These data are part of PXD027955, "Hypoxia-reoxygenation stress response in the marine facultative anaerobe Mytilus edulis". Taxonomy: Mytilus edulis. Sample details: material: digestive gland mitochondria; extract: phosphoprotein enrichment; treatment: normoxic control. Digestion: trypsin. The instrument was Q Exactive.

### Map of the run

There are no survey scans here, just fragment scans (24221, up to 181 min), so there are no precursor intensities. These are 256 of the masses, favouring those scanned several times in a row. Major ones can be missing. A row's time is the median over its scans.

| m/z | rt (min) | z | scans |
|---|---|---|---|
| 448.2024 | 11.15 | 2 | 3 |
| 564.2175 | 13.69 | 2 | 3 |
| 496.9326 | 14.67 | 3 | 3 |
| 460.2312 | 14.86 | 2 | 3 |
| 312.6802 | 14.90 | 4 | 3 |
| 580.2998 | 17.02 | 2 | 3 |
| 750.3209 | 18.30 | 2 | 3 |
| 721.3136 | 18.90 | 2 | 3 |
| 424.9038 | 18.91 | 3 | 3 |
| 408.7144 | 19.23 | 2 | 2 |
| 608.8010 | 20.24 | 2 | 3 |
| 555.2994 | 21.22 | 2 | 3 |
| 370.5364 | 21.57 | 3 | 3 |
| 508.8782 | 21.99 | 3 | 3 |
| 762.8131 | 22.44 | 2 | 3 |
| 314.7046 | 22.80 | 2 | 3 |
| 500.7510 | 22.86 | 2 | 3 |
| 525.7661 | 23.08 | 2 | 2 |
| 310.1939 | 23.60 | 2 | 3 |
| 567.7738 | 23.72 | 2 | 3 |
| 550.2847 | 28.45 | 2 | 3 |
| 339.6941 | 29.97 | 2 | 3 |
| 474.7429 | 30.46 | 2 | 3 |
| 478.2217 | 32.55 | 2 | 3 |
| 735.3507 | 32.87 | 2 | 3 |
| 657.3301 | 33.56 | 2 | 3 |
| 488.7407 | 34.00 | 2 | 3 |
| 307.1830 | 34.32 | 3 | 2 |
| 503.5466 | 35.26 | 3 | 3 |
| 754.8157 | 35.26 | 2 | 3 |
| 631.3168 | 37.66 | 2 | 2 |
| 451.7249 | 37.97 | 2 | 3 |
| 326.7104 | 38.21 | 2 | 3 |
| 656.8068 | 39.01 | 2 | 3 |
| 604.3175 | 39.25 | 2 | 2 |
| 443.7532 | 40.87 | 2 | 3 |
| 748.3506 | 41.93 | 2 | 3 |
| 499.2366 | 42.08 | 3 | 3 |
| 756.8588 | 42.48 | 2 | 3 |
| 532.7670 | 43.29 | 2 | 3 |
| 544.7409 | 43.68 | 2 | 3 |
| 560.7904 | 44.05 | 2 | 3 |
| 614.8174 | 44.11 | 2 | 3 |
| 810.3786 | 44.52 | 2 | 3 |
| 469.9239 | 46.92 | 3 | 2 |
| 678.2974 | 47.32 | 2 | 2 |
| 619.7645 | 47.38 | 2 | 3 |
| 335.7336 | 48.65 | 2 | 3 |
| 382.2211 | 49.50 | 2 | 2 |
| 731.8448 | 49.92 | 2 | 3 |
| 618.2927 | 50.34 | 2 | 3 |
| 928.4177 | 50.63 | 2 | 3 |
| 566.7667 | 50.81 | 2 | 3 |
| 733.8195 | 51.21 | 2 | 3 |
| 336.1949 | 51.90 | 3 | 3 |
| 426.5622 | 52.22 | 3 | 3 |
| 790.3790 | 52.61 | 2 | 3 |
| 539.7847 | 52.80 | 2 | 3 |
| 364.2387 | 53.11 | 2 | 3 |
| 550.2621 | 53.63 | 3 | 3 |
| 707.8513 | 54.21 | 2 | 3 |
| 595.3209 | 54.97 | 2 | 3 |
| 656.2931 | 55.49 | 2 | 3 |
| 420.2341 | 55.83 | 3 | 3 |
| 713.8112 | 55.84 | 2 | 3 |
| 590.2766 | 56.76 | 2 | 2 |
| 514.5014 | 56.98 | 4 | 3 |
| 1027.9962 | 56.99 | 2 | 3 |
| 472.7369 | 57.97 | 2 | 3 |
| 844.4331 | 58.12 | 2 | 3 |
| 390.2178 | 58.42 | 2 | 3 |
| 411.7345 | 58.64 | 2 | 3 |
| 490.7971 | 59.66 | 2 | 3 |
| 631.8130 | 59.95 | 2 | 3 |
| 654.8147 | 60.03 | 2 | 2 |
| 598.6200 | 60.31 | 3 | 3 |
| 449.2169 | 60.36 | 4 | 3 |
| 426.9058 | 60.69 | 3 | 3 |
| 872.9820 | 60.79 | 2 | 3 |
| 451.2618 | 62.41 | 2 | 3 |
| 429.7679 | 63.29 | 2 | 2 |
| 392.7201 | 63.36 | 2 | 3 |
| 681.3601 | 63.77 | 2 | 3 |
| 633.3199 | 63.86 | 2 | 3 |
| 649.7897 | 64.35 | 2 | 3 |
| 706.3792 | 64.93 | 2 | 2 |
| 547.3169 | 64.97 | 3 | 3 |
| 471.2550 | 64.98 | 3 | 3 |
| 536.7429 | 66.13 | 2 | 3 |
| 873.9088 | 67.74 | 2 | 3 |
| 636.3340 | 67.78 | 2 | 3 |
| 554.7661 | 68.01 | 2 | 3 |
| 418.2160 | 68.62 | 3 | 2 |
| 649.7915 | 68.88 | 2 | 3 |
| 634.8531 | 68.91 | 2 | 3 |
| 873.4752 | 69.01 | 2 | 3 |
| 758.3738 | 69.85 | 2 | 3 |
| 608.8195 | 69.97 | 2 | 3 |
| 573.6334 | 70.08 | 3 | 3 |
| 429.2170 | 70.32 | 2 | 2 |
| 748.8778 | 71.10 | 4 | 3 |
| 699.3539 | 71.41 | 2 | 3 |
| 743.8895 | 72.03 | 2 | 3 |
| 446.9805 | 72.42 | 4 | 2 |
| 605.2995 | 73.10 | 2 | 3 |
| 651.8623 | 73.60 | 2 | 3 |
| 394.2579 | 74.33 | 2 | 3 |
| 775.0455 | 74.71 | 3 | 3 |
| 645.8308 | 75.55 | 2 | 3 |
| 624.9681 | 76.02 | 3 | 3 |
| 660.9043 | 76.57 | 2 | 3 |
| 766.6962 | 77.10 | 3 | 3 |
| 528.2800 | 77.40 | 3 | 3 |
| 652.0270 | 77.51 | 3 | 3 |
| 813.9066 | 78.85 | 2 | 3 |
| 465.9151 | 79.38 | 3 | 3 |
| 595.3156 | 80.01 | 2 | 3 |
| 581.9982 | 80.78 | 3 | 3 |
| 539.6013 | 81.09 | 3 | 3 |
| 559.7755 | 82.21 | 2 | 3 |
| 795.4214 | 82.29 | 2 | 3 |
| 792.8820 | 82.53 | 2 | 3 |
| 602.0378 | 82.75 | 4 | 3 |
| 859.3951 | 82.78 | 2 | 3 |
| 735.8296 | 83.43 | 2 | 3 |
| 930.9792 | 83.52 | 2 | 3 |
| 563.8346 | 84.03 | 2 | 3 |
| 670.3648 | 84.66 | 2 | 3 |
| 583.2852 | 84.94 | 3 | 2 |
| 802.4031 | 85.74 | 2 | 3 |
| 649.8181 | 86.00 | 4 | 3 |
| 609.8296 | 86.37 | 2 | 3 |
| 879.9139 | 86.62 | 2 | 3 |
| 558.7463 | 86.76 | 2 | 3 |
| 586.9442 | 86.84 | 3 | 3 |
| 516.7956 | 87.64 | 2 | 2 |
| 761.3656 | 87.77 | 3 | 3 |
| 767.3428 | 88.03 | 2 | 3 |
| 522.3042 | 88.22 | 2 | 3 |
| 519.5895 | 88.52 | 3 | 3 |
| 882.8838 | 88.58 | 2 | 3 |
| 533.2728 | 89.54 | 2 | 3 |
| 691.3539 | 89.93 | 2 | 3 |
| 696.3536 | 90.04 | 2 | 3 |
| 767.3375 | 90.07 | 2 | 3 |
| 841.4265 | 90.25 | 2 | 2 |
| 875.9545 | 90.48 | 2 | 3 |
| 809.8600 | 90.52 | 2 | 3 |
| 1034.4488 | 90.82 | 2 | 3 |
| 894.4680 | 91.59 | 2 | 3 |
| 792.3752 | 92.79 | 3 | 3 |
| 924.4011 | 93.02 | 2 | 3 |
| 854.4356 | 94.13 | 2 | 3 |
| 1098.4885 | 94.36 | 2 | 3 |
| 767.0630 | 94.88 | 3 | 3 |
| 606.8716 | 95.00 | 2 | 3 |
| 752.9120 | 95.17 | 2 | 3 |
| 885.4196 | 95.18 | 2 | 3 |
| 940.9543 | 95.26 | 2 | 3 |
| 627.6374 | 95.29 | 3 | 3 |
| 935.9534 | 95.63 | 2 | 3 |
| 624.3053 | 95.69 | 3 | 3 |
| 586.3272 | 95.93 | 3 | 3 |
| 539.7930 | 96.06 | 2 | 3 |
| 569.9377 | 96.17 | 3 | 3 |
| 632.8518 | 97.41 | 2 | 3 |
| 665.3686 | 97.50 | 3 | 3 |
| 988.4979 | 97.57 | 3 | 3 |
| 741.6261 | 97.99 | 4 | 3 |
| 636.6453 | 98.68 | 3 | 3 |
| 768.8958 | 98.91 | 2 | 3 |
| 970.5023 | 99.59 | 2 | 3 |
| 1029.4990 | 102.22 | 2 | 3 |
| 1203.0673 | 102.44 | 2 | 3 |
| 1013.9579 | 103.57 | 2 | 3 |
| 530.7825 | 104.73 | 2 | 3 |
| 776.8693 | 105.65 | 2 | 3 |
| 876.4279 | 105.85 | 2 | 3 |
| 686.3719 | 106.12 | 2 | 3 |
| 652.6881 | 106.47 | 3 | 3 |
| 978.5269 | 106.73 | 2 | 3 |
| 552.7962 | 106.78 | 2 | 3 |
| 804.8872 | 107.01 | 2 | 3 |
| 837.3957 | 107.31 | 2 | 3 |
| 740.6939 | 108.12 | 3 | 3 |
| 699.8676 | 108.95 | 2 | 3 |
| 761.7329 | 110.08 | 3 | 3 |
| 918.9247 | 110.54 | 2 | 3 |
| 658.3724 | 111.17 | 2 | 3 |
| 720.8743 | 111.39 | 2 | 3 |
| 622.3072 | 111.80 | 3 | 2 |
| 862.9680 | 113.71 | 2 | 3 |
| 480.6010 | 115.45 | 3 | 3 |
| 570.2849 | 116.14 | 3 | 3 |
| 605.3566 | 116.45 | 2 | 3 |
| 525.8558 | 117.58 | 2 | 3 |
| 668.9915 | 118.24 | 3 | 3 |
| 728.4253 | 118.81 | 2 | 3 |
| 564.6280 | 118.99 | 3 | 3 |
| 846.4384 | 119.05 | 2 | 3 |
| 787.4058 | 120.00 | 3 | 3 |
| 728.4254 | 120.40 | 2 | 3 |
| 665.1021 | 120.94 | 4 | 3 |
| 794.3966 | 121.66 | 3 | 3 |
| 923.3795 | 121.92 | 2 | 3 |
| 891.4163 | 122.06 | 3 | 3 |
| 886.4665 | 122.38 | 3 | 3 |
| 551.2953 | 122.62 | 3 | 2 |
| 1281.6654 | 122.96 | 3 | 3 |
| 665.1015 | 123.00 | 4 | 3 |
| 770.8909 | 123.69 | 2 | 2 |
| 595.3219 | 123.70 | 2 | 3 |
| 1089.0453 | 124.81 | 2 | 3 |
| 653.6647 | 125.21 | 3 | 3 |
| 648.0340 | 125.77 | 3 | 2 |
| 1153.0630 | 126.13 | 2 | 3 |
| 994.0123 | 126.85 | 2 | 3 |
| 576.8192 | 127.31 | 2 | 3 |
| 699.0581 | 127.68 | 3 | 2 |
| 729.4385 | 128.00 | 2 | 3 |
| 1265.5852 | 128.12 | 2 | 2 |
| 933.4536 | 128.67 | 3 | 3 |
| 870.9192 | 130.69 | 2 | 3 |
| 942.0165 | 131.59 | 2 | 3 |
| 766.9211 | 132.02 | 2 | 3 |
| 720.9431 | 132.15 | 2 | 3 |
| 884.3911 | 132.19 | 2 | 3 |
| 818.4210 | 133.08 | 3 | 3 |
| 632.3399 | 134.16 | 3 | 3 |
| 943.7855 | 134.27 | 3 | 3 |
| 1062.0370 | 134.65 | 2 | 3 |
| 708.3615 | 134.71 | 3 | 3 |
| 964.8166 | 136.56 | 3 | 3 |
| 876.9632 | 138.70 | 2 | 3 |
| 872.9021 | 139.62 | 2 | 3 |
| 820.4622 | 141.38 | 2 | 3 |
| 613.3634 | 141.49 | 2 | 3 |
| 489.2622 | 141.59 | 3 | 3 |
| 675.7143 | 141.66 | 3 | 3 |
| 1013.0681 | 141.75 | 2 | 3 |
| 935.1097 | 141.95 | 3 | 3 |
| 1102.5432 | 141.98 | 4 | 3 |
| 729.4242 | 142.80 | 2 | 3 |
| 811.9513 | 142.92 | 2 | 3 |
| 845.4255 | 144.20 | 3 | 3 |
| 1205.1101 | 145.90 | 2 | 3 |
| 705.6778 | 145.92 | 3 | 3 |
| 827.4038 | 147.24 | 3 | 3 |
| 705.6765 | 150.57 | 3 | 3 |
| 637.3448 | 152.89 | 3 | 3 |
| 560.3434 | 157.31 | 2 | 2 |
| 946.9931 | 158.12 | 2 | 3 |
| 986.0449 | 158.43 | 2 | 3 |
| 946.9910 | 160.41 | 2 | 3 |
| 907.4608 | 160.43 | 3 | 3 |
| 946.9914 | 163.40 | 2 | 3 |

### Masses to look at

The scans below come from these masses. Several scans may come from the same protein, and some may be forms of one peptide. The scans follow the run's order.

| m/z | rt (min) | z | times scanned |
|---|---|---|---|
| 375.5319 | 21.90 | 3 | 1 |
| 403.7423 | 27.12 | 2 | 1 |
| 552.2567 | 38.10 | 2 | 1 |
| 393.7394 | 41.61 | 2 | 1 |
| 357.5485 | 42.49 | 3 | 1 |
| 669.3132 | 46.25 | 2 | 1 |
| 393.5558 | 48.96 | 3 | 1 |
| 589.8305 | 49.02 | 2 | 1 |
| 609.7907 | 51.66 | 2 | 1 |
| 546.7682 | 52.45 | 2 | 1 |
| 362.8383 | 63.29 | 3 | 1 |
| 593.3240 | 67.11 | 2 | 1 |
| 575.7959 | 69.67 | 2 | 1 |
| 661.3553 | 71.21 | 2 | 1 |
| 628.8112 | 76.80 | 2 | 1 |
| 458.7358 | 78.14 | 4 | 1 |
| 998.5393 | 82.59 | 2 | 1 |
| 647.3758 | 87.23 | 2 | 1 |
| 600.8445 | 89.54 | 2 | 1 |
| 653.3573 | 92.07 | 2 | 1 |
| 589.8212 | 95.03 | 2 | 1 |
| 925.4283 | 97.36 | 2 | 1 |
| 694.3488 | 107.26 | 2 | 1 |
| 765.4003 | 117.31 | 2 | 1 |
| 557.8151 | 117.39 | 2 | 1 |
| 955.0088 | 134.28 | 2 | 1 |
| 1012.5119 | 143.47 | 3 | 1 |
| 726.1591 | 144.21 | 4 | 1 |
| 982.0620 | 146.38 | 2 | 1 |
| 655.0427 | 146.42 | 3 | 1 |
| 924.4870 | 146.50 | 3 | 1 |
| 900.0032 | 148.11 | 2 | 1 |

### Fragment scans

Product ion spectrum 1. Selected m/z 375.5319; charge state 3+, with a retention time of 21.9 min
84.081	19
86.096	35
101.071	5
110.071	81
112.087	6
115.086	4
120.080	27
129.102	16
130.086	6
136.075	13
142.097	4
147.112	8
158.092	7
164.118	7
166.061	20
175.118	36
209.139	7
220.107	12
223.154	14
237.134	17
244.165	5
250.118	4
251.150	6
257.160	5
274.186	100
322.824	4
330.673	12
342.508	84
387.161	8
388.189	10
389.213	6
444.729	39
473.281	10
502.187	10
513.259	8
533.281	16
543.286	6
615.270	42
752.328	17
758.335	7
Assignments: 175.118 is y1, 274.186 is y2, 389.213 is y3, 330.673 is y5++, 388.189 is y6++, 444.729 is y7++, 513.259 is y8++, 342.508 is y8+++, 237.134 is b2, 158.092 is y1-NH3, 257.160 is y2-NH3, 758.335 is y6-NH3, 209.139 is a2, 223.154 is int. HI-CO, 251.150 is int. HI, 387.161 is int. DRD, 502.187 is int. DRDD, 86.096 is imm(L/I), 110.071 is imm(H), 112.087 is imm(R-NH3)
Top hit: VHIDRDDVR
Confidence: 0.99
Protein: NPTN (MEDL_52578, A0A8S3UDJ7)

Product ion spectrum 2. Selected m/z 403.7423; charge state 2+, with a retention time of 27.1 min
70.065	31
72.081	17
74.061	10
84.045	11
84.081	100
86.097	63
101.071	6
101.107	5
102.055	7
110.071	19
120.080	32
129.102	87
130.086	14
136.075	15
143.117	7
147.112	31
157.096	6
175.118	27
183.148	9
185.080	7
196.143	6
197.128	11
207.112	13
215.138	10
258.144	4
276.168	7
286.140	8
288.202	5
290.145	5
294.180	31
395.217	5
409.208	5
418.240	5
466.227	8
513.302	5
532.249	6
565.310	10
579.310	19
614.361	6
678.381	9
Assignments: 147.112 is y1, 294.180 is y2, 409.208 is y3, 466.227 is y4, 579.310 is y5, 678.381 is y6, 513.302 is b5, 129.102 is y1-H2O, 130.086 is y1-NH3, 276.168 is y2-H2O, 101.107 is a1, 286.140 is int. IGD, 72.081 is imm(V), 84.081 is imm(K-NH3), 86.097 is imm(L/I), 120.080 is imm(F)
Top hit: KVIGDFK
Confidence: 0.99
Protein: Elongation factor 1-gamma (MEDL_43328, A0A8S3TL22)

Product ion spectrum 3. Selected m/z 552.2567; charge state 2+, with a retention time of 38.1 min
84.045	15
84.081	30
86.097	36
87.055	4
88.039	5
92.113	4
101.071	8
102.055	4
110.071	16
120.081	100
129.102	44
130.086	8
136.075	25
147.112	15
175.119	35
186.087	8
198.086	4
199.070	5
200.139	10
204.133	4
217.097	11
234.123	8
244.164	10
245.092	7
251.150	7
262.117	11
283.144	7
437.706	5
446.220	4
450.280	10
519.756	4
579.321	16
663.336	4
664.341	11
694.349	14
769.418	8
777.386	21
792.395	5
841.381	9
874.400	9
Assignments: 175.119 is y1, 450.280 is y3, 579.321 is y4, 694.349 is y5, 841.381 is y6, 262.117 is b2, 777.386 is y6-CH4SO, 245.092 is b2-NH3, 234.123 is a2, 84.045 is imm(E-H2O), 84.081 is imm(K-NH3), 87.055 is imm(N), 88.039 is imm(D), 102.055 is imm(E), 120.081 is imm(F)
Top hit: FNM(+15.99)DEFKR at M+1
Confidence: 0.99
Protein: Elongation factor 1-gamma (MEDL_43328, A0A8S3TL22)

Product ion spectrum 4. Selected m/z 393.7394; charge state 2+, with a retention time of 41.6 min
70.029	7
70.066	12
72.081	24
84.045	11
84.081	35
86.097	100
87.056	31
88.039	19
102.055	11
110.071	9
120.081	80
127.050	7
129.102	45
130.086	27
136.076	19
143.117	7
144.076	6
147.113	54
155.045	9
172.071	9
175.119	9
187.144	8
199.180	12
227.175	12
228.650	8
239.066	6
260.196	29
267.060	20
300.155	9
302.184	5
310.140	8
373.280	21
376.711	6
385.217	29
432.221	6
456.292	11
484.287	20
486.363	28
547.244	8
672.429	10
Assignments: 147.113 is y1, 260.196 is y2, 373.280 is y3, 486.363 is y4, 672.429 is y6, 172.071 is b2, 129.102 is y1-H2O, 130.086 is y1-NH3, 155.045 is b2-NH3, 87.056 is a1, 144.076 is a2, 199.180 is int. IL-CO, 227.175 is int. IL, 300.155 is int. GEI, 84.045 is imm(E-H2O), 84.081 is imm(K-NH3), 86.097 is imm(L/I), 102.055 is imm(E)
Top hit: NGEILIK
Confidence: 0.98
Protein: HSPA4 (MEDL_61078, A0A8S3UTD7)

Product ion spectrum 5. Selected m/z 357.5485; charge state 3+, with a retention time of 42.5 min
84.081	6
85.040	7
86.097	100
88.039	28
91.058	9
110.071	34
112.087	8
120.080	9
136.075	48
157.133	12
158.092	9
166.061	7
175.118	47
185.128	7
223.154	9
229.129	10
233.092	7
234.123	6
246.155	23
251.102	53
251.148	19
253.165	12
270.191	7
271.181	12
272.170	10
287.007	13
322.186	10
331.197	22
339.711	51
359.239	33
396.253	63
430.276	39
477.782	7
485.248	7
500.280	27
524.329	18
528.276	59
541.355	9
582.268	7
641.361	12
Assignments: 175.118 is y1, 246.155 is y2, 359.239 is y3, 430.276 is y4, 270.191 is b2, 528.276 is b4, 641.361 is b5, 158.092 is y1-NH3, 229.129 is y2-NH3, 253.165 is b2-NH3, 500.280 is a4, 86.097 is imm(L/I), 112.087 is imm(R-NH3)
Top hit: IREEIALAR
Confidence: 0.99
Protein: Mitochondrial mRNA-processing protein COX24 C-terminal domain-containing protein (MEDL_31830, A0A8S3SAC8)

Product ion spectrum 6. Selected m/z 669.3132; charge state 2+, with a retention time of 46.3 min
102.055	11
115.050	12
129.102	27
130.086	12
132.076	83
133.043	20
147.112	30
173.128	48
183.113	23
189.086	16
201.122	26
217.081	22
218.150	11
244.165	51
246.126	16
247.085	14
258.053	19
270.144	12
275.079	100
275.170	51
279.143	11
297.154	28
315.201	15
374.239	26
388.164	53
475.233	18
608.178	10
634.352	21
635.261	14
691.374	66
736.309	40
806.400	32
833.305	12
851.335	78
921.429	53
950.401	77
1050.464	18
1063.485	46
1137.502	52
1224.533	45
Assignments: 147.112 is y1, 218.150 is y2, 275.170 is y3, 374.239 is y4, 634.352 is y6, 691.374 is y7, 806.400 is y8, 921.429 is y9, 1050.464 is y10, 1137.502 is y11, 1224.533 is y12, 201.122 is b2, 129.102 is y1-H2O, 130.086 is y1-NH3, 183.113 is b2-H2O, 270.144 is b3-H2O, 173.128 is a2, 102.055 is imm(E)
Top hit: ISSEDDGPYVGAK
Confidence: 0.99
Protein: NPTN (MEDL_52578, A0A8S3UDJ7)
Another precursor seems to contribute: NC(+57.02)LVDTC(+57.02)C(+57.02)APK, 2+, precursor 669.28. Ions: 244.165 is y2, 275.079 is b2, 315.201 is y3, 388.164 is b3, 475.233 is y4, 635.261 is y5, 736.309 is y6, 851.335 is y7, 950.401 is y8, 1063.485 is y9

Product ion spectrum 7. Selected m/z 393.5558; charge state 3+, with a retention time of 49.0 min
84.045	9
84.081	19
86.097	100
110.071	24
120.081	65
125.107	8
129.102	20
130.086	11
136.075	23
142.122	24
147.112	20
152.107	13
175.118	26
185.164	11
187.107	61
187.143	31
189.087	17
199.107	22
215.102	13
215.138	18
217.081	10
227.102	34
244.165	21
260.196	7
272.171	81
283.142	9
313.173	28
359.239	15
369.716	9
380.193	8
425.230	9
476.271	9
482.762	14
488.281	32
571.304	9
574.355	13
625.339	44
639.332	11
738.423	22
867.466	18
Assignments: 175.118 is y1, 359.239 is y3, 488.281 is y4, 625.339 is y5, 313.173 is y5++, 738.423 is y6, 369.716 is y6++, 867.466 is y7, 482.762 is y8++, 215.138 is b2, 425.230 is y7-H2O++, 187.143 is a2, 199.107 is int. TP, 227.102 is int. PE, 380.193 is int. EIH, 84.045 is imm(E-H2O), 86.097 is imm(L/I), 110.071 is imm(H)
Top hit: LTPEIHEIAR
Confidence: 0.99
Protein: Acetyl-CoA hydrolase/transferase N-terminal domain-containing protein (MEDL_43180, A0A8S3T9Y1)

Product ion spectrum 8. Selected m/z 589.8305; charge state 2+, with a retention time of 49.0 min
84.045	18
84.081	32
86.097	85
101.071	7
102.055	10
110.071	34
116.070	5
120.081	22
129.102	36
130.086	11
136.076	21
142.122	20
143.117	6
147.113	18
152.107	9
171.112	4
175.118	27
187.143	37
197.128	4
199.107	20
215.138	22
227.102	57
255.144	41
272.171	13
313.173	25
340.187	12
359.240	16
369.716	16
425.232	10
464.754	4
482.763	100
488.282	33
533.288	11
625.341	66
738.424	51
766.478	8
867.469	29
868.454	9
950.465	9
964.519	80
Same neutral mass as scan 7, at another charge and at about the same time. The peaks in common include scan 7's y3, y4, y5, y5++, y6, y6++, y7 and y8++.
Assignments: 175.118 is y1, 359.240 is y3, 488.282 is y4, 625.341 is y5, 313.173 is y5++, 738.424 is y6, 369.716 is y6++, 867.469 is y7, 964.519 is y8, 482.763 is y8++, 533.288 is y9++, 215.138 is b2, 425.232 is y7-H2O++, 197.128 is b2-H2O, 187.143 is a2, 171.112 is int. TP-CO, 199.107 is int. TP, 227.102 is int. PE, 340.187 is int. PEI, 84.045 is imm(E-H2O), 86.097 is imm(L/I), 102.055 is imm(E), 110.071 is imm(H)
Top hit: LTPEIHEIAR
Confidence: 0.99
Protein: Acetyl-CoA hydrolase/transferase N-terminal domain-containing protein (MEDL_43180, A0A8S3T9Y1)

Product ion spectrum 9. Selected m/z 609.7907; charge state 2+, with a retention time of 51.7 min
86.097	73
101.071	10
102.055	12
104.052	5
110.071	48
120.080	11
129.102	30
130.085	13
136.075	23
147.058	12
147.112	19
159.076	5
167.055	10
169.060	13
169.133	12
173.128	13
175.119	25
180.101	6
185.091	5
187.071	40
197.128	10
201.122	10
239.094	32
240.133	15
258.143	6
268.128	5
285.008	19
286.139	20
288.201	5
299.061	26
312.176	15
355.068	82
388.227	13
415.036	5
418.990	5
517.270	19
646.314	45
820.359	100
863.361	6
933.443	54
Assignments: 175.119 is y1, 388.227 is y3, 517.270 is y4, 646.314 is y5, 820.359 is y6, 933.443 is y7, 187.071 is b2, 286.139 is b3, 169.060 is b2-H2O, 268.128 is b3-H2O, 102.055 is a1, 159.076 is a2, 258.143 is a3, 86.097 is imm(L/I)
Top hit: EGVLC(+71.04)EENVR
Confidence: 0.90
Protein: EEF2 (MEDL_37156, A0A8S3SSX2)

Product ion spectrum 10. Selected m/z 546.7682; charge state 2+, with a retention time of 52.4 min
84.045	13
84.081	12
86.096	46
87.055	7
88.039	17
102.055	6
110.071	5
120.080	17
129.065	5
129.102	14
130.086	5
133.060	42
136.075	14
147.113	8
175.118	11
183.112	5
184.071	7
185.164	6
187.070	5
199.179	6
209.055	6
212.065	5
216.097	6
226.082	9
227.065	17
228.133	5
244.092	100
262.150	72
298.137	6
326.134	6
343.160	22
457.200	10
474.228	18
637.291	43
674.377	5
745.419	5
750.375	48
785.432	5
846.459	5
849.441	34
Assignments: 175.118 is y1, 262.150 is y2, 474.228 is y4, 637.291 is y5, 750.375 is y6, 849.441 is y7, 244.092 is b2, 343.160 is b3, 457.200 is y4-NH3, 226.082 is b2-H2O, 227.065 is b2-NH3, 326.134 is b3-NH3, 88.039 is a1, 216.097 is a2, 228.133 is int. QV, 84.045 is imm(Q-NH3), 86.096 is imm(L/I), 136.075 is imm(Y)
Top hit: DQVIYPDSR
Confidence: 0.99
Protein: ABCD3 (MEDL_44798, A0A8S3TQM2)

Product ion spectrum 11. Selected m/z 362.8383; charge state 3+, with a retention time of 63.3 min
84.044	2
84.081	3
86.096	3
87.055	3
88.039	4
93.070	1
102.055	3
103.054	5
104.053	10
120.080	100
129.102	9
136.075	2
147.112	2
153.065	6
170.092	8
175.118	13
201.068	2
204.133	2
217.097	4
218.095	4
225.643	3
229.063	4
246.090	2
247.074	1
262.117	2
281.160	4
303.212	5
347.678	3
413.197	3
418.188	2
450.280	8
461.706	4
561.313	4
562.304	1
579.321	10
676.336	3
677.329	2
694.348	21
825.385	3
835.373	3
Assignments: 175.118 is y1, 303.212 is y2, 450.280 is y3, 225.643 is y3++, 579.321 is y4, 694.348 is y5, 347.678 is y5++, 825.385 is y6, 413.197 is y6++, 262.117 is b2, 561.313 is y4-H2O, 281.160 is y4-H2O++, 676.336 is y5-H2O, 461.706 is y7-NH3++, 218.095 is int. NM-CO, 246.090 is int. NM, 247.074 is int. MD, 84.044 is imm(E-H2O), 84.081 is imm(K-NH3), 87.055 is imm(N), 88.039 is imm(D), 102.055 is imm(E), 104.053 is imm(M), 120.080 is imm(F)
Top hit: FNMDEFKR
Confidence: 0.99
Protein: Elongation factor 1-gamma (MEDL_43328, A0A8S3TL22)

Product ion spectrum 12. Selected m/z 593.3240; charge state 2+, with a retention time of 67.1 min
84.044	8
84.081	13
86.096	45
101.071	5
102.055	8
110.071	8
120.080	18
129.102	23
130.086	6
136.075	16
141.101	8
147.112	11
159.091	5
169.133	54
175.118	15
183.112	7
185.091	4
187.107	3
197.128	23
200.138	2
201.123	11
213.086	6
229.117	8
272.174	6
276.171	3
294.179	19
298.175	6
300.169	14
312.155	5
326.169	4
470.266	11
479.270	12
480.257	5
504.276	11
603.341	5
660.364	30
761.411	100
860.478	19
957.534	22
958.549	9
Assignments: 175.118 is y1, 504.276 is y4, 603.341 is y5, 660.364 is y6, 761.411 is y7, 860.478 is y8, 957.534 is y9, 479.270 is y9++, 229.117 is b2, 326.169 is b3, 470.266 is y9-H2O++, 201.123 is a2, 298.175 is a3, 169.133 is int. PV-CO, 185.091 is int. DP-CO, 197.128 is int. PV, 213.086 is int. DP, 312.155 is int. DPV, 84.044 is imm(E-H2O), 86.096 is imm(L/I), 102.055 is imm(E)
Top hit: LDPVTGVTVER
Confidence: 0.99
Protein: NBEA (MEDL_22140, A0A8S3RH47)

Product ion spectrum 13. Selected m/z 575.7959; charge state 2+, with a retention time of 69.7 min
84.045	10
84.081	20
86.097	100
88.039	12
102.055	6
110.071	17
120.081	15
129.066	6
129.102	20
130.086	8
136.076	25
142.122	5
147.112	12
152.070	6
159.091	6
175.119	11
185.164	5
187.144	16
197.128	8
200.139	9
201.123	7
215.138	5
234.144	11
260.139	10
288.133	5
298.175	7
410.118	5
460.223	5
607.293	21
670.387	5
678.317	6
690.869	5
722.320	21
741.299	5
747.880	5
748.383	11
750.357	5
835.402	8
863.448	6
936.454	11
Assignments: 175.119 is y1, 460.223 is y4, 607.293 is y5, 722.320 is y6, 835.402 is y7, 936.454 is y8, 215.138 is b2, 748.383 is b7, 197.128 is b2-H2O, 298.175 is b3-H2O, 187.144 is a2, 86.097 is imm(L/I), 88.039 is imm(D), 120.081 is imm(F)
Top hit: LTTIDFGNNR
Confidence: 0.99
Protein: PPP1R7 (MEDL_3825, A0A8S3Q1M4)

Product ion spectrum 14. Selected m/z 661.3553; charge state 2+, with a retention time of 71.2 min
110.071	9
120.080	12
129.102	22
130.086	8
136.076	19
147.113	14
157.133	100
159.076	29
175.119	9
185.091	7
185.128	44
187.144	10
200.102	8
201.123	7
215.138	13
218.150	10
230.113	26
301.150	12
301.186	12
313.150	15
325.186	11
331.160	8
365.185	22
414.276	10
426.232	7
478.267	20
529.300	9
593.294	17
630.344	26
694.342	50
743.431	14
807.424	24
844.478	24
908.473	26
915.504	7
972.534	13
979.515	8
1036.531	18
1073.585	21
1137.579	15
Assignments: 147.113 is y1, 218.150 is y2, 365.185 is y3, 478.267 is y4, 593.294 is y5, 694.342 is y6, 807.424 is y7, 908.473 is y8, 979.515 is y9, 1036.531 is y10, 1137.579 is y11, 185.128 is b2, 129.102 is y1-H2O, 130.086 is y1-NH3, 201.123 is y2-NH3, 301.186 is y3-CH4SO, 529.300 is y5-CH4SO, 630.344 is y6-CH4SO, 743.431 is y7-CH4SO, 844.478 is y8-CH4SO, 972.534 is y10-CH4SO, 1073.585 is y11-CH4SO, 325.186 is b4-H2O, 157.133 is a2, 159.076 is int. TG, 187.144 is int. IT-CO, 215.138 is int. IT, 230.113 is int. TGA, 331.160 is int. TGAT
Top hit: AITGATLTDIM(+15.99)AK
Confidence: 0.99
Protein: Large ribosomal subunit protein eL24 (MEDL_51854, A0A8S3U0X8)

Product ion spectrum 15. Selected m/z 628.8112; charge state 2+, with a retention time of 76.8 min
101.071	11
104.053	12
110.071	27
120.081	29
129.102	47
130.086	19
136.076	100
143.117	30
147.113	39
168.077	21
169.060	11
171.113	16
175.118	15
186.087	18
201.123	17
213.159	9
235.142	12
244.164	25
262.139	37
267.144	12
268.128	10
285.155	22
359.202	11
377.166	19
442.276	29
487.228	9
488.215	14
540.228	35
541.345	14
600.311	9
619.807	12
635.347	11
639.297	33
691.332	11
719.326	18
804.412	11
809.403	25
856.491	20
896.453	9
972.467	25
Assignments: 147.113 is y1, 262.139 is y2, 377.166 is y3, 540.228 is y4, 639.297 is y5, 809.403 is y7, 972.467 is y8, 186.087 is b2, 285.155 is b3, 129.102 is y1-H2O, 130.086 is y1-NH3, 168.077 is b2-H2O, 169.060 is b2-NH3, 267.144 is b3-H2O, 268.128 is b3-NH3, 487.228 is b5-H2O, 488.215 is b5-NH3, 600.311 is b6-H2O, 101.071 is a1, 619.807 is precursor-H2O++, 143.117 is int. GI-CO, 171.113 is int. GI, 213.159 is int. IV, 136.076 is imm(Y)
Top hit: QGVYGIVYDDK
Confidence: 0.99
Protein: CPD (MEDL_19224, A0A8S3RAL8)

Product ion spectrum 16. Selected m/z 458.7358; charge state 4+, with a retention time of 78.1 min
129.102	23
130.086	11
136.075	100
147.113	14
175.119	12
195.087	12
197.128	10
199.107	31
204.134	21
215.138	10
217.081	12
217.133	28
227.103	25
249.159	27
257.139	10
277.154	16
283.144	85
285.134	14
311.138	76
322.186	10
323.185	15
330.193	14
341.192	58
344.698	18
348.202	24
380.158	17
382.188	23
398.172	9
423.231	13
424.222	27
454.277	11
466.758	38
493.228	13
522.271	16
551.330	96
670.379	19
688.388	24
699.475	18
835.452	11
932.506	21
Assignments: 147.113 is y1, 204.134 is y2, 341.192 is y3, 454.277 is y4, 551.330 is y5, 688.388 is y6, 344.698 is y6++, 835.452 is y7, 932.506 is y8, 466.758 is y8++, 311.138 is b2, 424.222 is b3, 129.102 is y1-H2O, 130.086 is y1-NH3, 323.185 is y3-H2O, 522.271 is y9-H2O++, 283.144 is a2, 195.087 is int. HG, 199.107 is int. PE-CO, 227.103 is int. PE, 249.159 is int. YL-CO, 257.139 is int. FH-CO, 277.154 is int. YL, 285.134 is int. FH, 348.202 is int. HPI, 382.188 is int. PFH, 136.075 is imm(Y)
Top hit: FYLYSPEPFHPIHGK
Confidence: 0.99
Protein: Acetyl-CoA hydrolase/transferase N-terminal domain-containing protein (MEDL_43180, A0A8S3T9Y1)

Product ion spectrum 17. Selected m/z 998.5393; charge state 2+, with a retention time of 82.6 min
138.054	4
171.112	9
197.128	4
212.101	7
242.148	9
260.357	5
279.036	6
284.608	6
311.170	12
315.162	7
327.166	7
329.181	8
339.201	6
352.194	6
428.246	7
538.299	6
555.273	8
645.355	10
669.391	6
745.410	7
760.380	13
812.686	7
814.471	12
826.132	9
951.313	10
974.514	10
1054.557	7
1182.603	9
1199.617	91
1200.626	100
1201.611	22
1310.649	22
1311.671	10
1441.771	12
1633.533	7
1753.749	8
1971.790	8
Assignments: nothing assigned
Top hit: unknown

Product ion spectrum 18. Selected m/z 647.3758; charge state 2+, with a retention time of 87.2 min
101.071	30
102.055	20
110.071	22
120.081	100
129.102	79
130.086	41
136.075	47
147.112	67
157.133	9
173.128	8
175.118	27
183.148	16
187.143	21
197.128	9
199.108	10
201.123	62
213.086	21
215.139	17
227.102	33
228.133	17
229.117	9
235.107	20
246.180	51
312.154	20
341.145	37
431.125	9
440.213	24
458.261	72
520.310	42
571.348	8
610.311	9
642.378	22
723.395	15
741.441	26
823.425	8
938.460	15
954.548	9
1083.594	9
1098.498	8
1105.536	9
Assignments: 147.112 is y1, 246.180 is y2, 458.261 is y4, 571.348 is y5, 642.378 is y6, 741.441 is y7, 954.548 is y9, 1083.594 is y10, 723.395 is b7, 129.102 is y1-H2O, 130.086 is y1-NH3, 183.148 is a2, 312.154 is int. PDV, 341.145 is int. PEN, 440.213 is int. PENV, 102.055 is imm(E)
Top hit: LPENVVAIPDVK
Confidence: 0.99
Protein: Glycerol-3-phosphate dehydrogenase [NAD(+)] (MEDL_36091, A0A8S3SWJ7)

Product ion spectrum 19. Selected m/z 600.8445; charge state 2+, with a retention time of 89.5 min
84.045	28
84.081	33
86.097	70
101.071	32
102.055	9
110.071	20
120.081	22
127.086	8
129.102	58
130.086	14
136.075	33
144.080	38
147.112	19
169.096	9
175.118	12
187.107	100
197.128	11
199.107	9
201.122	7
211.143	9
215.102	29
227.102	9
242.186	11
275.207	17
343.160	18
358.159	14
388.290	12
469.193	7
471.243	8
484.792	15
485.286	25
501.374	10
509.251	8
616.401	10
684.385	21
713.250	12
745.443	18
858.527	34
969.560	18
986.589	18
Assignments: 147.112 is y1, 275.207 is y2, 388.290 is y3, 501.374 is y4, 616.401 is y5, 745.443 is y6, 858.527 is y7, 986.589 is y8, 215.102 is b2, 343.160 is b3, 129.102 is y1-H2O, 130.086 is y1-NH3, 969.560 is y8-NH3, 484.792 is y8-H2O++, 485.286 is y8-NH3++, 187.107 is a2, 242.186 is int. LK, 358.159 is int. LED, 471.243 is int. LEDI, 84.045 is imm(E-H2O), 84.081 is imm(K-NH3), 86.097 is imm(L/I), 101.071 is imm(Q), 102.055 is imm(E)
Top hit: DVQLEDILKK
Confidence: 0.99
Protein: ABCD3 (MEDL_44798, A0A8S3TQM2)

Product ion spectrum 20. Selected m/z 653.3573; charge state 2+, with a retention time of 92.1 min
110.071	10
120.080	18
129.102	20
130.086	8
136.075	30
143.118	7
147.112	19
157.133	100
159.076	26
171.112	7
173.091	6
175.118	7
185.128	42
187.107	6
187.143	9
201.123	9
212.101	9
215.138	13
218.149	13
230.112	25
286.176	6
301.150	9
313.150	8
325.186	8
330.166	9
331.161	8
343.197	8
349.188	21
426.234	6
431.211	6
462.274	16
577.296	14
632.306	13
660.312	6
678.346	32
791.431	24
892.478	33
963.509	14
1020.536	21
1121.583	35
Compared with scan 14, the neutral mass is about 16.00 Da lighter. Recurring here: that scan's b2, y1 and y2. Moved by the same mass: scan 14's y3 to 349.188, y4 to 462.274, y5 to 577.296, y6 to 678.346, y7 to 791.431.
Assignments: 147.112 is y1, 218.149 is y2, 349.188 is y3, 462.274 is y4, 577.296 is y5, 678.346 is y6, 791.431 is y7, 892.478 is y8, 963.509 is y9, 1020.536 is y10, 1121.583 is y11, 185.128 is b2, 286.176 is b3, 343.197 is b4, 129.102 is y1-H2O, 130.086 is y1-NH3, 201.123 is y2-NH3, 331.161 is y6-NH3++, 325.186 is b4-H2O, 157.133 is a2, 159.076 is int. TG, 173.091 is int. AT, 187.143 is int. IT-CO, 212.101 is int. TGA-H2O, 215.138 is int. IT, 230.112 is int. TGA, 330.166 is int. LTD, 431.211 is int. TLTD
Top hit: AITGATLTDIMAK
Confidence: 0.99
Protein: Large ribosomal subunit protein eL24 (MEDL_51854, A0A8S3U0X8)

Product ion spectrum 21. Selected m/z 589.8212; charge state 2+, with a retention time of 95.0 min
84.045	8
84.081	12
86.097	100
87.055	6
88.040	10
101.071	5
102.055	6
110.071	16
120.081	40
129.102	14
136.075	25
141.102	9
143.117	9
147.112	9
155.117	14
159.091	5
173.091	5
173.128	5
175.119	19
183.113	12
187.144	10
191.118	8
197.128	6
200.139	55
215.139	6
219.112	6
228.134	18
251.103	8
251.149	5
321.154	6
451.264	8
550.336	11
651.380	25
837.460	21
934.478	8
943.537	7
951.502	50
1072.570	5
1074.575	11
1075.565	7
Assignments: 175.119 is y1, 451.264 is y3, 550.336 is y4, 651.380 is y5, 837.460 is y6, 951.502 is y7, 228.134 is b2, 321.154 is y2-NH3, 934.478 is y7-NH3, 87.055 is a1, 200.139 is a2, 86.097 is imm(L/I), 136.075 is imm(Y), 159.091 is imm(W)
Top hit: NINWTVLYR
Confidence: 0.99
Protein: Large ribosomal subunit protein eL24 (MEDL_51854, A0A8S3U0X8)

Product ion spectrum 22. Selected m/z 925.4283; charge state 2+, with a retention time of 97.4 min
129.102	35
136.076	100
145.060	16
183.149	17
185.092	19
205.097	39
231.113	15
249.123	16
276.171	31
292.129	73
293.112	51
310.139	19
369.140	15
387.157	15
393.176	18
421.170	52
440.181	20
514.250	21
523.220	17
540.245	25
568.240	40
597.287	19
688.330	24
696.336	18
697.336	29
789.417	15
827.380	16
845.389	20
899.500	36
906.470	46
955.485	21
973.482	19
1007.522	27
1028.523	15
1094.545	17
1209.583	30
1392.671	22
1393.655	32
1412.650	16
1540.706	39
Assignments: 310.139 is y3, 292.129 is b3, 421.170 is b4, 568.240 is b5, 696.336 is b6, 906.470 is b8, 1007.522 is b9, 1094.545 is b10, 1209.583 is b11, 1540.706 is b14, 145.060 is y2-H2O, 1412.650 is y13-NH3, 1393.655 is b13-H2O, 697.336 is b13-H2O++, 393.176 is a4, 540.245 is a5, 205.097 is int. FG, 276.171 is int. FK, 293.112 is int. YE, 440.181 is int. YEF, 514.250 is int. PITSD, 136.076 is imm(Y)
Top hit: GAYEFKPITSDTTEFGS
Confidence: 0.99
Protein: ABCD3 (MEDL_44798, A0A8S3TQM2)

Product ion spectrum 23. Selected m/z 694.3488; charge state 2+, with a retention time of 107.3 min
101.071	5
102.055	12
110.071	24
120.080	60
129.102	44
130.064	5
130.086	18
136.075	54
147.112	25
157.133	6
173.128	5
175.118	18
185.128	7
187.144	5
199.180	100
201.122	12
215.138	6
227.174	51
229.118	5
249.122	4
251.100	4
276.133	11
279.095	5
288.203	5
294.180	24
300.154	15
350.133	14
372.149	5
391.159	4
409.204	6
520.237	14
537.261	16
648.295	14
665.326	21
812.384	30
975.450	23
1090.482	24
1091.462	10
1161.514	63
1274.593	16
Assignments: 147.112 is y1, 294.180 is y2, 409.204 is y3, 537.261 is y4, 665.326 is y5, 812.384 is y6, 975.450 is y7, 1090.482 is y8, 1161.514 is y9, 1274.593 is y10, 227.174 is b2, 129.102 is y1-H2O, 130.086 is y1-NH3, 520.237 is y4-NH3, 648.295 is y5-NH3, 199.180 is a2, 157.133 is int. LA-CO, 185.128 is int. LA, 251.100 is int. DY-CO, 276.133 is int. FQ, 279.095 is int. DY, 300.154 is int. LAD, 350.133 is int. ADY, 372.149 is int. QQD, 391.159 is int. QDF, 101.071 is imm(Q), 120.080 is imm(F), 136.075 is imm(Y)
Top hit: ILADYFQQDFK
Confidence: 0.99
Protein: HSPA4 (MEDL_61078, A0A8S3UTD7)

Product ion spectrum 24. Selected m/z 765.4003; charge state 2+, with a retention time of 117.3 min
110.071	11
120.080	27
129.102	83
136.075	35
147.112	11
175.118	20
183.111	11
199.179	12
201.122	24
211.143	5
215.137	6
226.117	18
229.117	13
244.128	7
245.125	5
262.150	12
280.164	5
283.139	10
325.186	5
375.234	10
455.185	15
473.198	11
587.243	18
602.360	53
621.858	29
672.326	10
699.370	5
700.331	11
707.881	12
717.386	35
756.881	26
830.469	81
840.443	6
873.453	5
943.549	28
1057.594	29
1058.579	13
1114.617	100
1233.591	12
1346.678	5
Assignments: 175.118 is y1, 262.150 is y2, 375.234 is y3, 602.360 is y5, 717.386 is y6, 830.469 is y7, 943.549 is y8, 1057.594 is y9, 1114.617 is y10, 621.858 is y11++, 707.881 is y13++, 473.198 is b5, 587.243 is b6, 245.125 is y2-NH3, 699.370 is y6-H2O, 455.185 is b5-H2O, 756.881 is precursor-NH3++, 183.111 is int. LS-H2O, 201.122 is int. LS, 229.117 is int. LD, 244.128 is int. DK
Top hit: DGDKGNILDNLLSR
Confidence: 0.99
Protein: Guanylate cyclase (MEDL_48996, A0A8S3TZ56)

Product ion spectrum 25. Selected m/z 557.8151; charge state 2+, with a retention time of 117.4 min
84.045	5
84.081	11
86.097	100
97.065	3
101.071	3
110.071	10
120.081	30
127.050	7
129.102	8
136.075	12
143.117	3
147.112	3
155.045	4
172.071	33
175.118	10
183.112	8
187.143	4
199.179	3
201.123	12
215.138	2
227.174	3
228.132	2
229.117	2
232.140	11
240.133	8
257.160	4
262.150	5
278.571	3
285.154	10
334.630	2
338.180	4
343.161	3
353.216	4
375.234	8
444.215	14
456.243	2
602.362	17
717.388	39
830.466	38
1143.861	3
Compared with scan 24, the neutral mass is about 415.17 Da lighter. The peaks in common include that scan's y1, y2, y3, y5, y6 and y7. Shifted by that mass: scan 24's b6 to 172.071 (b2 here).
Assignments: 175.118 is y1, 262.150 is y2, 375.234 is y3, 602.362 is y5, 717.388 is y6, 830.466 is y7, 172.071 is b2, 285.154 is b3, 155.045 is b2-NH3, 257.160 is a3, 183.112 is int. LS-H2O, 199.179 is int. IL-CO, 201.123 is int. LS, 227.174 is int. IL, 228.132 is int. NI, 229.117 is int. LD, 343.161 is int. LDN, 456.243 is int. NILD, 86.097 is imm(L/I)
Top hit: GNILDNLLSR
Confidence: 0.99
Protein: Guanylate cyclase (MEDL_48996, A0A8S3TZ56)

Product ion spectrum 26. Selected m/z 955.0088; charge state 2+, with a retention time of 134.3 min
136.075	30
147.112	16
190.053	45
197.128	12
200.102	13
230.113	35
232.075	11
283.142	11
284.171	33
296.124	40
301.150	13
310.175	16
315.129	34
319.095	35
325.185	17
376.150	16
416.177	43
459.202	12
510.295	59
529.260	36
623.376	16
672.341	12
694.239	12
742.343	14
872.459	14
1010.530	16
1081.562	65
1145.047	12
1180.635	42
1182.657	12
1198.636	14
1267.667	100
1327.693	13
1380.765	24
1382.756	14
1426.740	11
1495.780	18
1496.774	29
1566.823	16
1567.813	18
Assignments: 147.112 is y1, 310.175 is y2, 510.295 is y4, 623.376 is y5, 1010.530 is y8, 1081.562 is y9, 1180.635 is y10, 1267.667 is y11, 1495.780 is y13, 1566.823 is y14, 529.260 is b5, 197.128 is b2-H2O, 325.185 is b3-H2O, 200.102 is int. QA, 230.113 is int. TQ, 232.075 is int. AC(+57.02), 283.142 is int. TQA-H2O, 301.150 is int. TQA, 315.129 is int. QAD, 416.177 is int. TQAD, 459.202 is int. AC(+57.02)NL, 136.075 is imm(Y), 1496.774 is y13 M+1, 1567.813 is y14 M+1
Top hit: ITQADISVAC(+57.02)NLLSLYK
Confidence: 0.99
Protein: Elongation factor 1-gamma (MEDL_43328, A0A8S3TL22)

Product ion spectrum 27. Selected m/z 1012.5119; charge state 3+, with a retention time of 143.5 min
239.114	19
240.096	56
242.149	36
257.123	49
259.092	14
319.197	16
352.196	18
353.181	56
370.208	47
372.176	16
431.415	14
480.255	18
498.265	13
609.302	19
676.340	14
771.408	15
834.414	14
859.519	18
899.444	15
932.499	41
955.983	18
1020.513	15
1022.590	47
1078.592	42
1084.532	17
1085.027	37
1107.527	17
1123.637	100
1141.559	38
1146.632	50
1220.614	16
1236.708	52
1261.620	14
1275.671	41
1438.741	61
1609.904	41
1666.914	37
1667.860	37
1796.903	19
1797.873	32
Assignments: 319.197 is y3, 676.340 is y6, 932.499 is y8, 1146.632 is y10, 1275.671 is y11, 1438.741 is y12, 1797.873 is y15, 899.444 is y15++, 955.983 is y16++, 1020.513 is y17++, 1085.027 is y18++, 1141.559 is y19++, 257.123 is b2, 370.208 is b3, 498.265 is b4, 239.114 is b2-H2O, 240.096 is b2-NH3, 352.196 is b3-H2O, 353.181 is b3-NH3, 480.255 is b4-H2O, 609.302 is b5-NH3, 1107.527 is b9-H2O, 1220.614 is b10-H2O, 242.149 is int. QL, 259.092 is int. EE, 372.176 is int. IEE
Top hit: QQLQQQIEEIETQ(+0.98)YETLKQELDTAK
Confidence: 0.70
Alternative assignments: QQLQQQIEEIETQYETLKQELDTAK at M+1, probability 0.20
Protein: BICD (MEDL_60630, A0A8S3V3Q7)

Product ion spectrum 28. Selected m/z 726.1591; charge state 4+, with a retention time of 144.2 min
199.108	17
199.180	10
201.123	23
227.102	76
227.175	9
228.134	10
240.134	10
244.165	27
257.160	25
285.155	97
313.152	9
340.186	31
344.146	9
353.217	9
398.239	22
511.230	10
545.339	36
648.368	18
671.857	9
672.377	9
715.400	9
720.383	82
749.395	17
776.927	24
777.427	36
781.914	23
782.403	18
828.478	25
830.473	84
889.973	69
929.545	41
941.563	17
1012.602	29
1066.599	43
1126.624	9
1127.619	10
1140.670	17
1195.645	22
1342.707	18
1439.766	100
Assignments: 244.165 is y2, 715.400 is y6, 828.478 is y7, 941.563 is y8, 1012.602 is y9, 1140.670 is y10, 781.914 is b15++
Top hit: KIHTPDLGGQATTLEVVQAIIDDIKPK at M+1
Confidence: 0.90
Protein: Isocitrate dehydrogenase [NAD] subunit, mitochondrial (MEDL_25623, A0A8S3RXX1)

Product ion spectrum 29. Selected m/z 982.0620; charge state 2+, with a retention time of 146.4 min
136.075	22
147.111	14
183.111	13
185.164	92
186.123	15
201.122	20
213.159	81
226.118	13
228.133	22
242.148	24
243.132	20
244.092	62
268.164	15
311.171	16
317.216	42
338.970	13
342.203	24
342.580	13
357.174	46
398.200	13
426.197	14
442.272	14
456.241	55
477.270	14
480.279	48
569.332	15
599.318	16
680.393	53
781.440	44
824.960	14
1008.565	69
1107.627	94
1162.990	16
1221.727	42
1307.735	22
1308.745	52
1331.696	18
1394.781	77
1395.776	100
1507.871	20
Assignments: 147.111 is y1, 317.216 is y3, 480.279 is y4, 680.393 is y6, 781.440 is y7, 1008.565 is y9, 1107.627 is y10, 1307.735 is y12, 1394.781 is y13, 1507.871 is y14, 213.159 is b2, 342.203 is b3, 456.241 is b4, 569.332 is b5, 186.123 is y2-H2O, 185.164 is a2, 183.111 is int. IS-H2O, 201.122 is int. IS, 228.133 is int. NI, 243.132 is int. IE, 244.092 is int. EN, 357.174 is int. IEN, 477.270 is int. SLYL, 136.075 is imm(Y), 1395.776 is y13 M+1
Top hit: VIENISSLVNLTSLYLGK
Confidence: 0.99
Protein: PPP1R7 (MEDL_3825, A0A8S3Q1M4)

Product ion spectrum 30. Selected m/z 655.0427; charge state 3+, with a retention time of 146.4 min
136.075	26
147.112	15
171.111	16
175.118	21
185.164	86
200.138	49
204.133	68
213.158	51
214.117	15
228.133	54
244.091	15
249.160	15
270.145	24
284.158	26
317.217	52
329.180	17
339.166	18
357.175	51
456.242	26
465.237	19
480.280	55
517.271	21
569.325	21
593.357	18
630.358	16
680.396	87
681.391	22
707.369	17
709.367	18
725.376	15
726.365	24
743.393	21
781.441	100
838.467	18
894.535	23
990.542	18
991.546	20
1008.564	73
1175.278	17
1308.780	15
Same neutral mass as scan 29, in a different charge state and at about the same time. The peaks in common include that scan's b4, b5, y1, y3, y4, y6, y7 and y9.
Assignments: 147.112 is y1, 204.133 is y2, 317.217 is y3, 480.280 is y4, 593.357 is y5, 680.396 is y6, 781.441 is y7, 1008.564 is y9, 213.158 is b2, 456.242 is b4, 569.325 is b5, 743.393 is b7, 991.546 is y9-NH3, 725.376 is b7-H2O, 726.365 is b7-NH3, 838.467 is b8-H2O, 185.164 is a2, 171.111 is int. LG, 200.138 is int. NI-CO, 214.117 is int. VN, 228.133 is int. NI, 244.091 is int. EN, 329.180 is int. NLT, 339.166 is int. IEN-H2O, 357.175 is int. IEN, 136.075 is imm(Y)
Top hit: VIENISSLVNLTSLYLGK
Confidence: 0.99
Protein: PPP1R7 (MEDL_3825, A0A8S3Q1M4)

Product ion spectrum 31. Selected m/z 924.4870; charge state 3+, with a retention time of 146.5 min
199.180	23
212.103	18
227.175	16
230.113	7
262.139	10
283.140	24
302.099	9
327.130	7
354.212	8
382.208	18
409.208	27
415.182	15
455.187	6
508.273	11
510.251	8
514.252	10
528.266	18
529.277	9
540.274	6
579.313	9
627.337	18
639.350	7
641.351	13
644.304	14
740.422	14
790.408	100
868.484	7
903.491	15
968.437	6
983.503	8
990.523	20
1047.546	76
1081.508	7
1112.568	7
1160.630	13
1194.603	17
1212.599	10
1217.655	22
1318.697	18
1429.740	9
Assignments: 262.139 is y2, 409.208 is y3, 508.273 is y4, 579.313 is y5, 790.408 is y7, 903.491 is y8, 990.523 is y9, 1047.546 is y10, 1160.630 is y11, 1217.655 is y12, 1318.697 is y13, 227.175 is b2, 528.266 is b5, 641.351 is b6, 740.422 is b7, 868.484 is b8, 983.503 is b9, 1212.599 is b12, 1429.740 is y14-NH3, 510.251 is b5-H2O, 1194.603 is b12-H2O, 199.180 is a2, 212.103 is int. PN, 230.113 is int. QT, 283.140 is int. PNA, 302.099 is int. ADD, 382.208 is int. PNAV, 415.182 is int. IADD, 529.277 is int. PNAVF, 644.304 is int. PNAVFD
Top hit: LIADDLVQDGATIQTGIGSLPNAVFDK
Confidence: 0.99
Protein: Acetyl-CoA hydrolase/transferase N-terminal domain-containing protein (MEDL_43180, A0A8S3T9Y1)

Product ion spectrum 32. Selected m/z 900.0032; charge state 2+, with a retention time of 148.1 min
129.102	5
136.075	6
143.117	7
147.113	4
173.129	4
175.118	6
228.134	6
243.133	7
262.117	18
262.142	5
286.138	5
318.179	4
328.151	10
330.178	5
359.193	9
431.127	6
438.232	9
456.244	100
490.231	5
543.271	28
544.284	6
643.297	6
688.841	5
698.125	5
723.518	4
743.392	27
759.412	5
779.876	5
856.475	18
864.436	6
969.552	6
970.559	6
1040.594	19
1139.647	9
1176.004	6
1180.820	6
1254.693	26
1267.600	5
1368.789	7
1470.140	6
Assignments: 147.113 is y1, 262.142 is y2, 359.193 is y3, 456.244 is y4, 543.271 is y5, 743.392 is y7, 856.475 is y8, 969.552 is y9, 1040.594 is y10, 1139.647 is y11, 1254.693 is y12, 318.179 is b3, 759.412 is b7, 129.102 is y1-H2O, 438.232 is y4-H2O, 643.297 is b6-NH3, 143.117 is a2, 228.134 is int. NL, 262.117 is int. FN, 286.138 is int. DVA, 490.231 is int. FNLD, 970.559 is y9 M+1
Top hit: GLFNLDVALISLSPPDK
Confidence: 0.99
Protein: Acetyl-CoA hydrolase/transferase N-terminal domain-containing protein (MEDL_43180, A0A8S3T9Y1)

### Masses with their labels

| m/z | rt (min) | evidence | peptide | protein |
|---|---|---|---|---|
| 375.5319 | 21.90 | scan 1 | VHIDRDDVR | NPTN (A0A8S3UDJ7) |
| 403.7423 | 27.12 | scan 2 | KVIGDFK | Elongation factor 1-gamma (A0A8S3TL22) |
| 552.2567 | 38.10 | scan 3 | FNM(+15.99)DEFKR at M+1 | Elongation factor 1-gamma (A0A8S3TL22) |
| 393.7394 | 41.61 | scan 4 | NGEILIK | HSPA4 (A0A8S3UTD7) |
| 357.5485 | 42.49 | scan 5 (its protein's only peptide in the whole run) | IREEIALAR | Mitochondrial mRNA-processing protein COX24 C-terminal domain-containing protein (A0A8S3SAC8) (rests on one peptide) |
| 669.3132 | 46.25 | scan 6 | ISSEDDGPYVGAK | NPTN (A0A8S3UDJ7) |
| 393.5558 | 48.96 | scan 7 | LTPEIHEIAR | Acetyl-CoA hydrolase/transferase N-terminal domain-containing protein (A0A8S3T9Y1) |
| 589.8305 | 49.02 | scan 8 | LTPEIHEIAR | Acetyl-CoA hydrolase/transferase N-terminal domain-containing protein (A0A8S3T9Y1) |
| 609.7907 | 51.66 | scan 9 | EGVLC(+71.04)EENVR | EEF2 (A0A8S3SSX2) |
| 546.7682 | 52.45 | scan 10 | DQVIYPDSR | ABCD3 (A0A8S3TQM2) |
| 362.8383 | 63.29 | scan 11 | FNMDEFKR | Elongation factor 1-gamma (A0A8S3TL22) |
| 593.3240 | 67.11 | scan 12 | LDPVTGVTVER | NBEA (A0A8S3RH47) |
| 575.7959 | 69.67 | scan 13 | LTTIDFGNNR | PPP1R7 (A0A8S3Q1M4) |
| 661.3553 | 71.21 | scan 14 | AITGATLTDIM(+15.99)AK | Large ribosomal subunit protein eL24 (A0A8S3U0X8) |
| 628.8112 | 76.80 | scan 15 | QGVYGIVYDDK | CPD (A0A8S3RAL8) |
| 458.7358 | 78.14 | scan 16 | FYLYSPEPFHPIHGK | Acetyl-CoA hydrolase/transferase N-terminal domain-containing protein (A0A8S3T9Y1) |
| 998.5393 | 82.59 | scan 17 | unlabelled | - |
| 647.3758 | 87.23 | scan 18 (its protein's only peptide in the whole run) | LPENVVAIPDVK | Glycerol-3-phosphate dehydrogenase [NAD(+)] (A0A8S3SWJ7) (rests on one peptide) |
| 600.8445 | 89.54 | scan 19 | DVQLEDILKK | ABCD3 (A0A8S3TQM2) |
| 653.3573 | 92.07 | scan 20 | AITGATLTDIMAK | Large ribosomal subunit protein eL24 (A0A8S3U0X8) |
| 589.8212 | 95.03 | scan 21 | NINWTVLYR | Large ribosomal subunit protein eL24 (A0A8S3U0X8) |
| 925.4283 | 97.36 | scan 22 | GAYEFKPITSDTTEFGS | ABCD3 (A0A8S3TQM2) |
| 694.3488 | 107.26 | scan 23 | ILADYFQQDFK | HSPA4 (A0A8S3UTD7) |
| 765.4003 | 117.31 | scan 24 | DGDKGNILDNLLSR | Guanylate cyclase (A0A8S3TZ56) |
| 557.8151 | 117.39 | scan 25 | GNILDNLLSR | Guanylate cyclase (A0A8S3TZ56) |
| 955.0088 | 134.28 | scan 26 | ITQADISVAC(+57.02)NLLSLYK | Elongation factor 1-gamma (A0A8S3TL22) |
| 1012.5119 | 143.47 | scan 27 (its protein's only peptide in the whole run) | QQLQQQIEEIETQ(+0.98)YETLKQELDTAK (uncertain) | BICD (A0A8S3V3Q7) (rests on one peptide) |
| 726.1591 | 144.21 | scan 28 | KIHTPDLGGQATTLEVVQAIIDDIKPK at M+1 | Isocitrate dehydrogenase [NAD] subunit, mitochondrial (A0A8S3RXX1) |
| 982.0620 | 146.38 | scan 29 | VIENISSLVNLTSLYLGK | PPP1R7 (A0A8S3Q1M4) |
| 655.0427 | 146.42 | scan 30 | VIENISSLVNLTSLYLGK | PPP1R7 (A0A8S3Q1M4) |
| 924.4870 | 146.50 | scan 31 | LIADDLVQDGATIQTGIGSLPNAVFDK | Acetyl-CoA hydrolase/transferase N-terminal domain-containing protein (A0A8S3T9Y1) |
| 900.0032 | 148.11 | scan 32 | GLFNLDVALISLSPPDK | Acetyl-CoA hydrolase/transferase N-terminal domain-containing protein (A0A8S3T9Y1) |

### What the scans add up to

- Scans 1 and 6: 2 peptides of NPTN (MEDL_52578, A0A8S3UDJ7). These scans cover residues 269-281 and 365-373 of its 379 residues.
- Scans 2, 3, 11 and 26: 3 peptides of Elongation factor 1-gamma (MEDL_43328, A0A8S3TL22). These scans cover residues 153-169, 198-204 and 275-282 of its 408 residues.
- Scans 4 and 23: 2 peptides of HSPA4 (MEDL_61078, A0A8S3UTD7). These scans cover residues 111-117 and 242-252 of its 712 residues.
- Scans 7, 8, 16, 31 and 32: 4 peptides of Acetyl-CoA hydrolase/transferase N-terminal domain-containing protein (MEDL_43180, A0A8S3T9Y1). These scans cover residues 29-43, 151-167 and 230-266 of its 272 residues.
- Scans 10, 19 and 22: 3 peptides of ABCD3 (MEDL_44798, A0A8S3TQM2). These scans cover residues 25-33, 43-52 and 147-163 of its 163 residues.
- Scans 13, 29 and 30: 2 peptides of PPP1R7 (MEDL_3825, A0A8S3Q1M4). These scans cover residues 97-114 and 173-182 of its 262 residues.
- Scans 14, 20 and 21: 2 peptides of Large ribosomal subunit protein eL24 (MEDL_51854, A0A8S3U0X8). These scans cover residues 48-56 and 81-93 of its 154 residues.
- Scans 24 and 25: 2 peptides of Guanylate cyclase (MEDL_48996, A0A8S3TZ56). These scans cover residues 806-819 of its 1066 residues.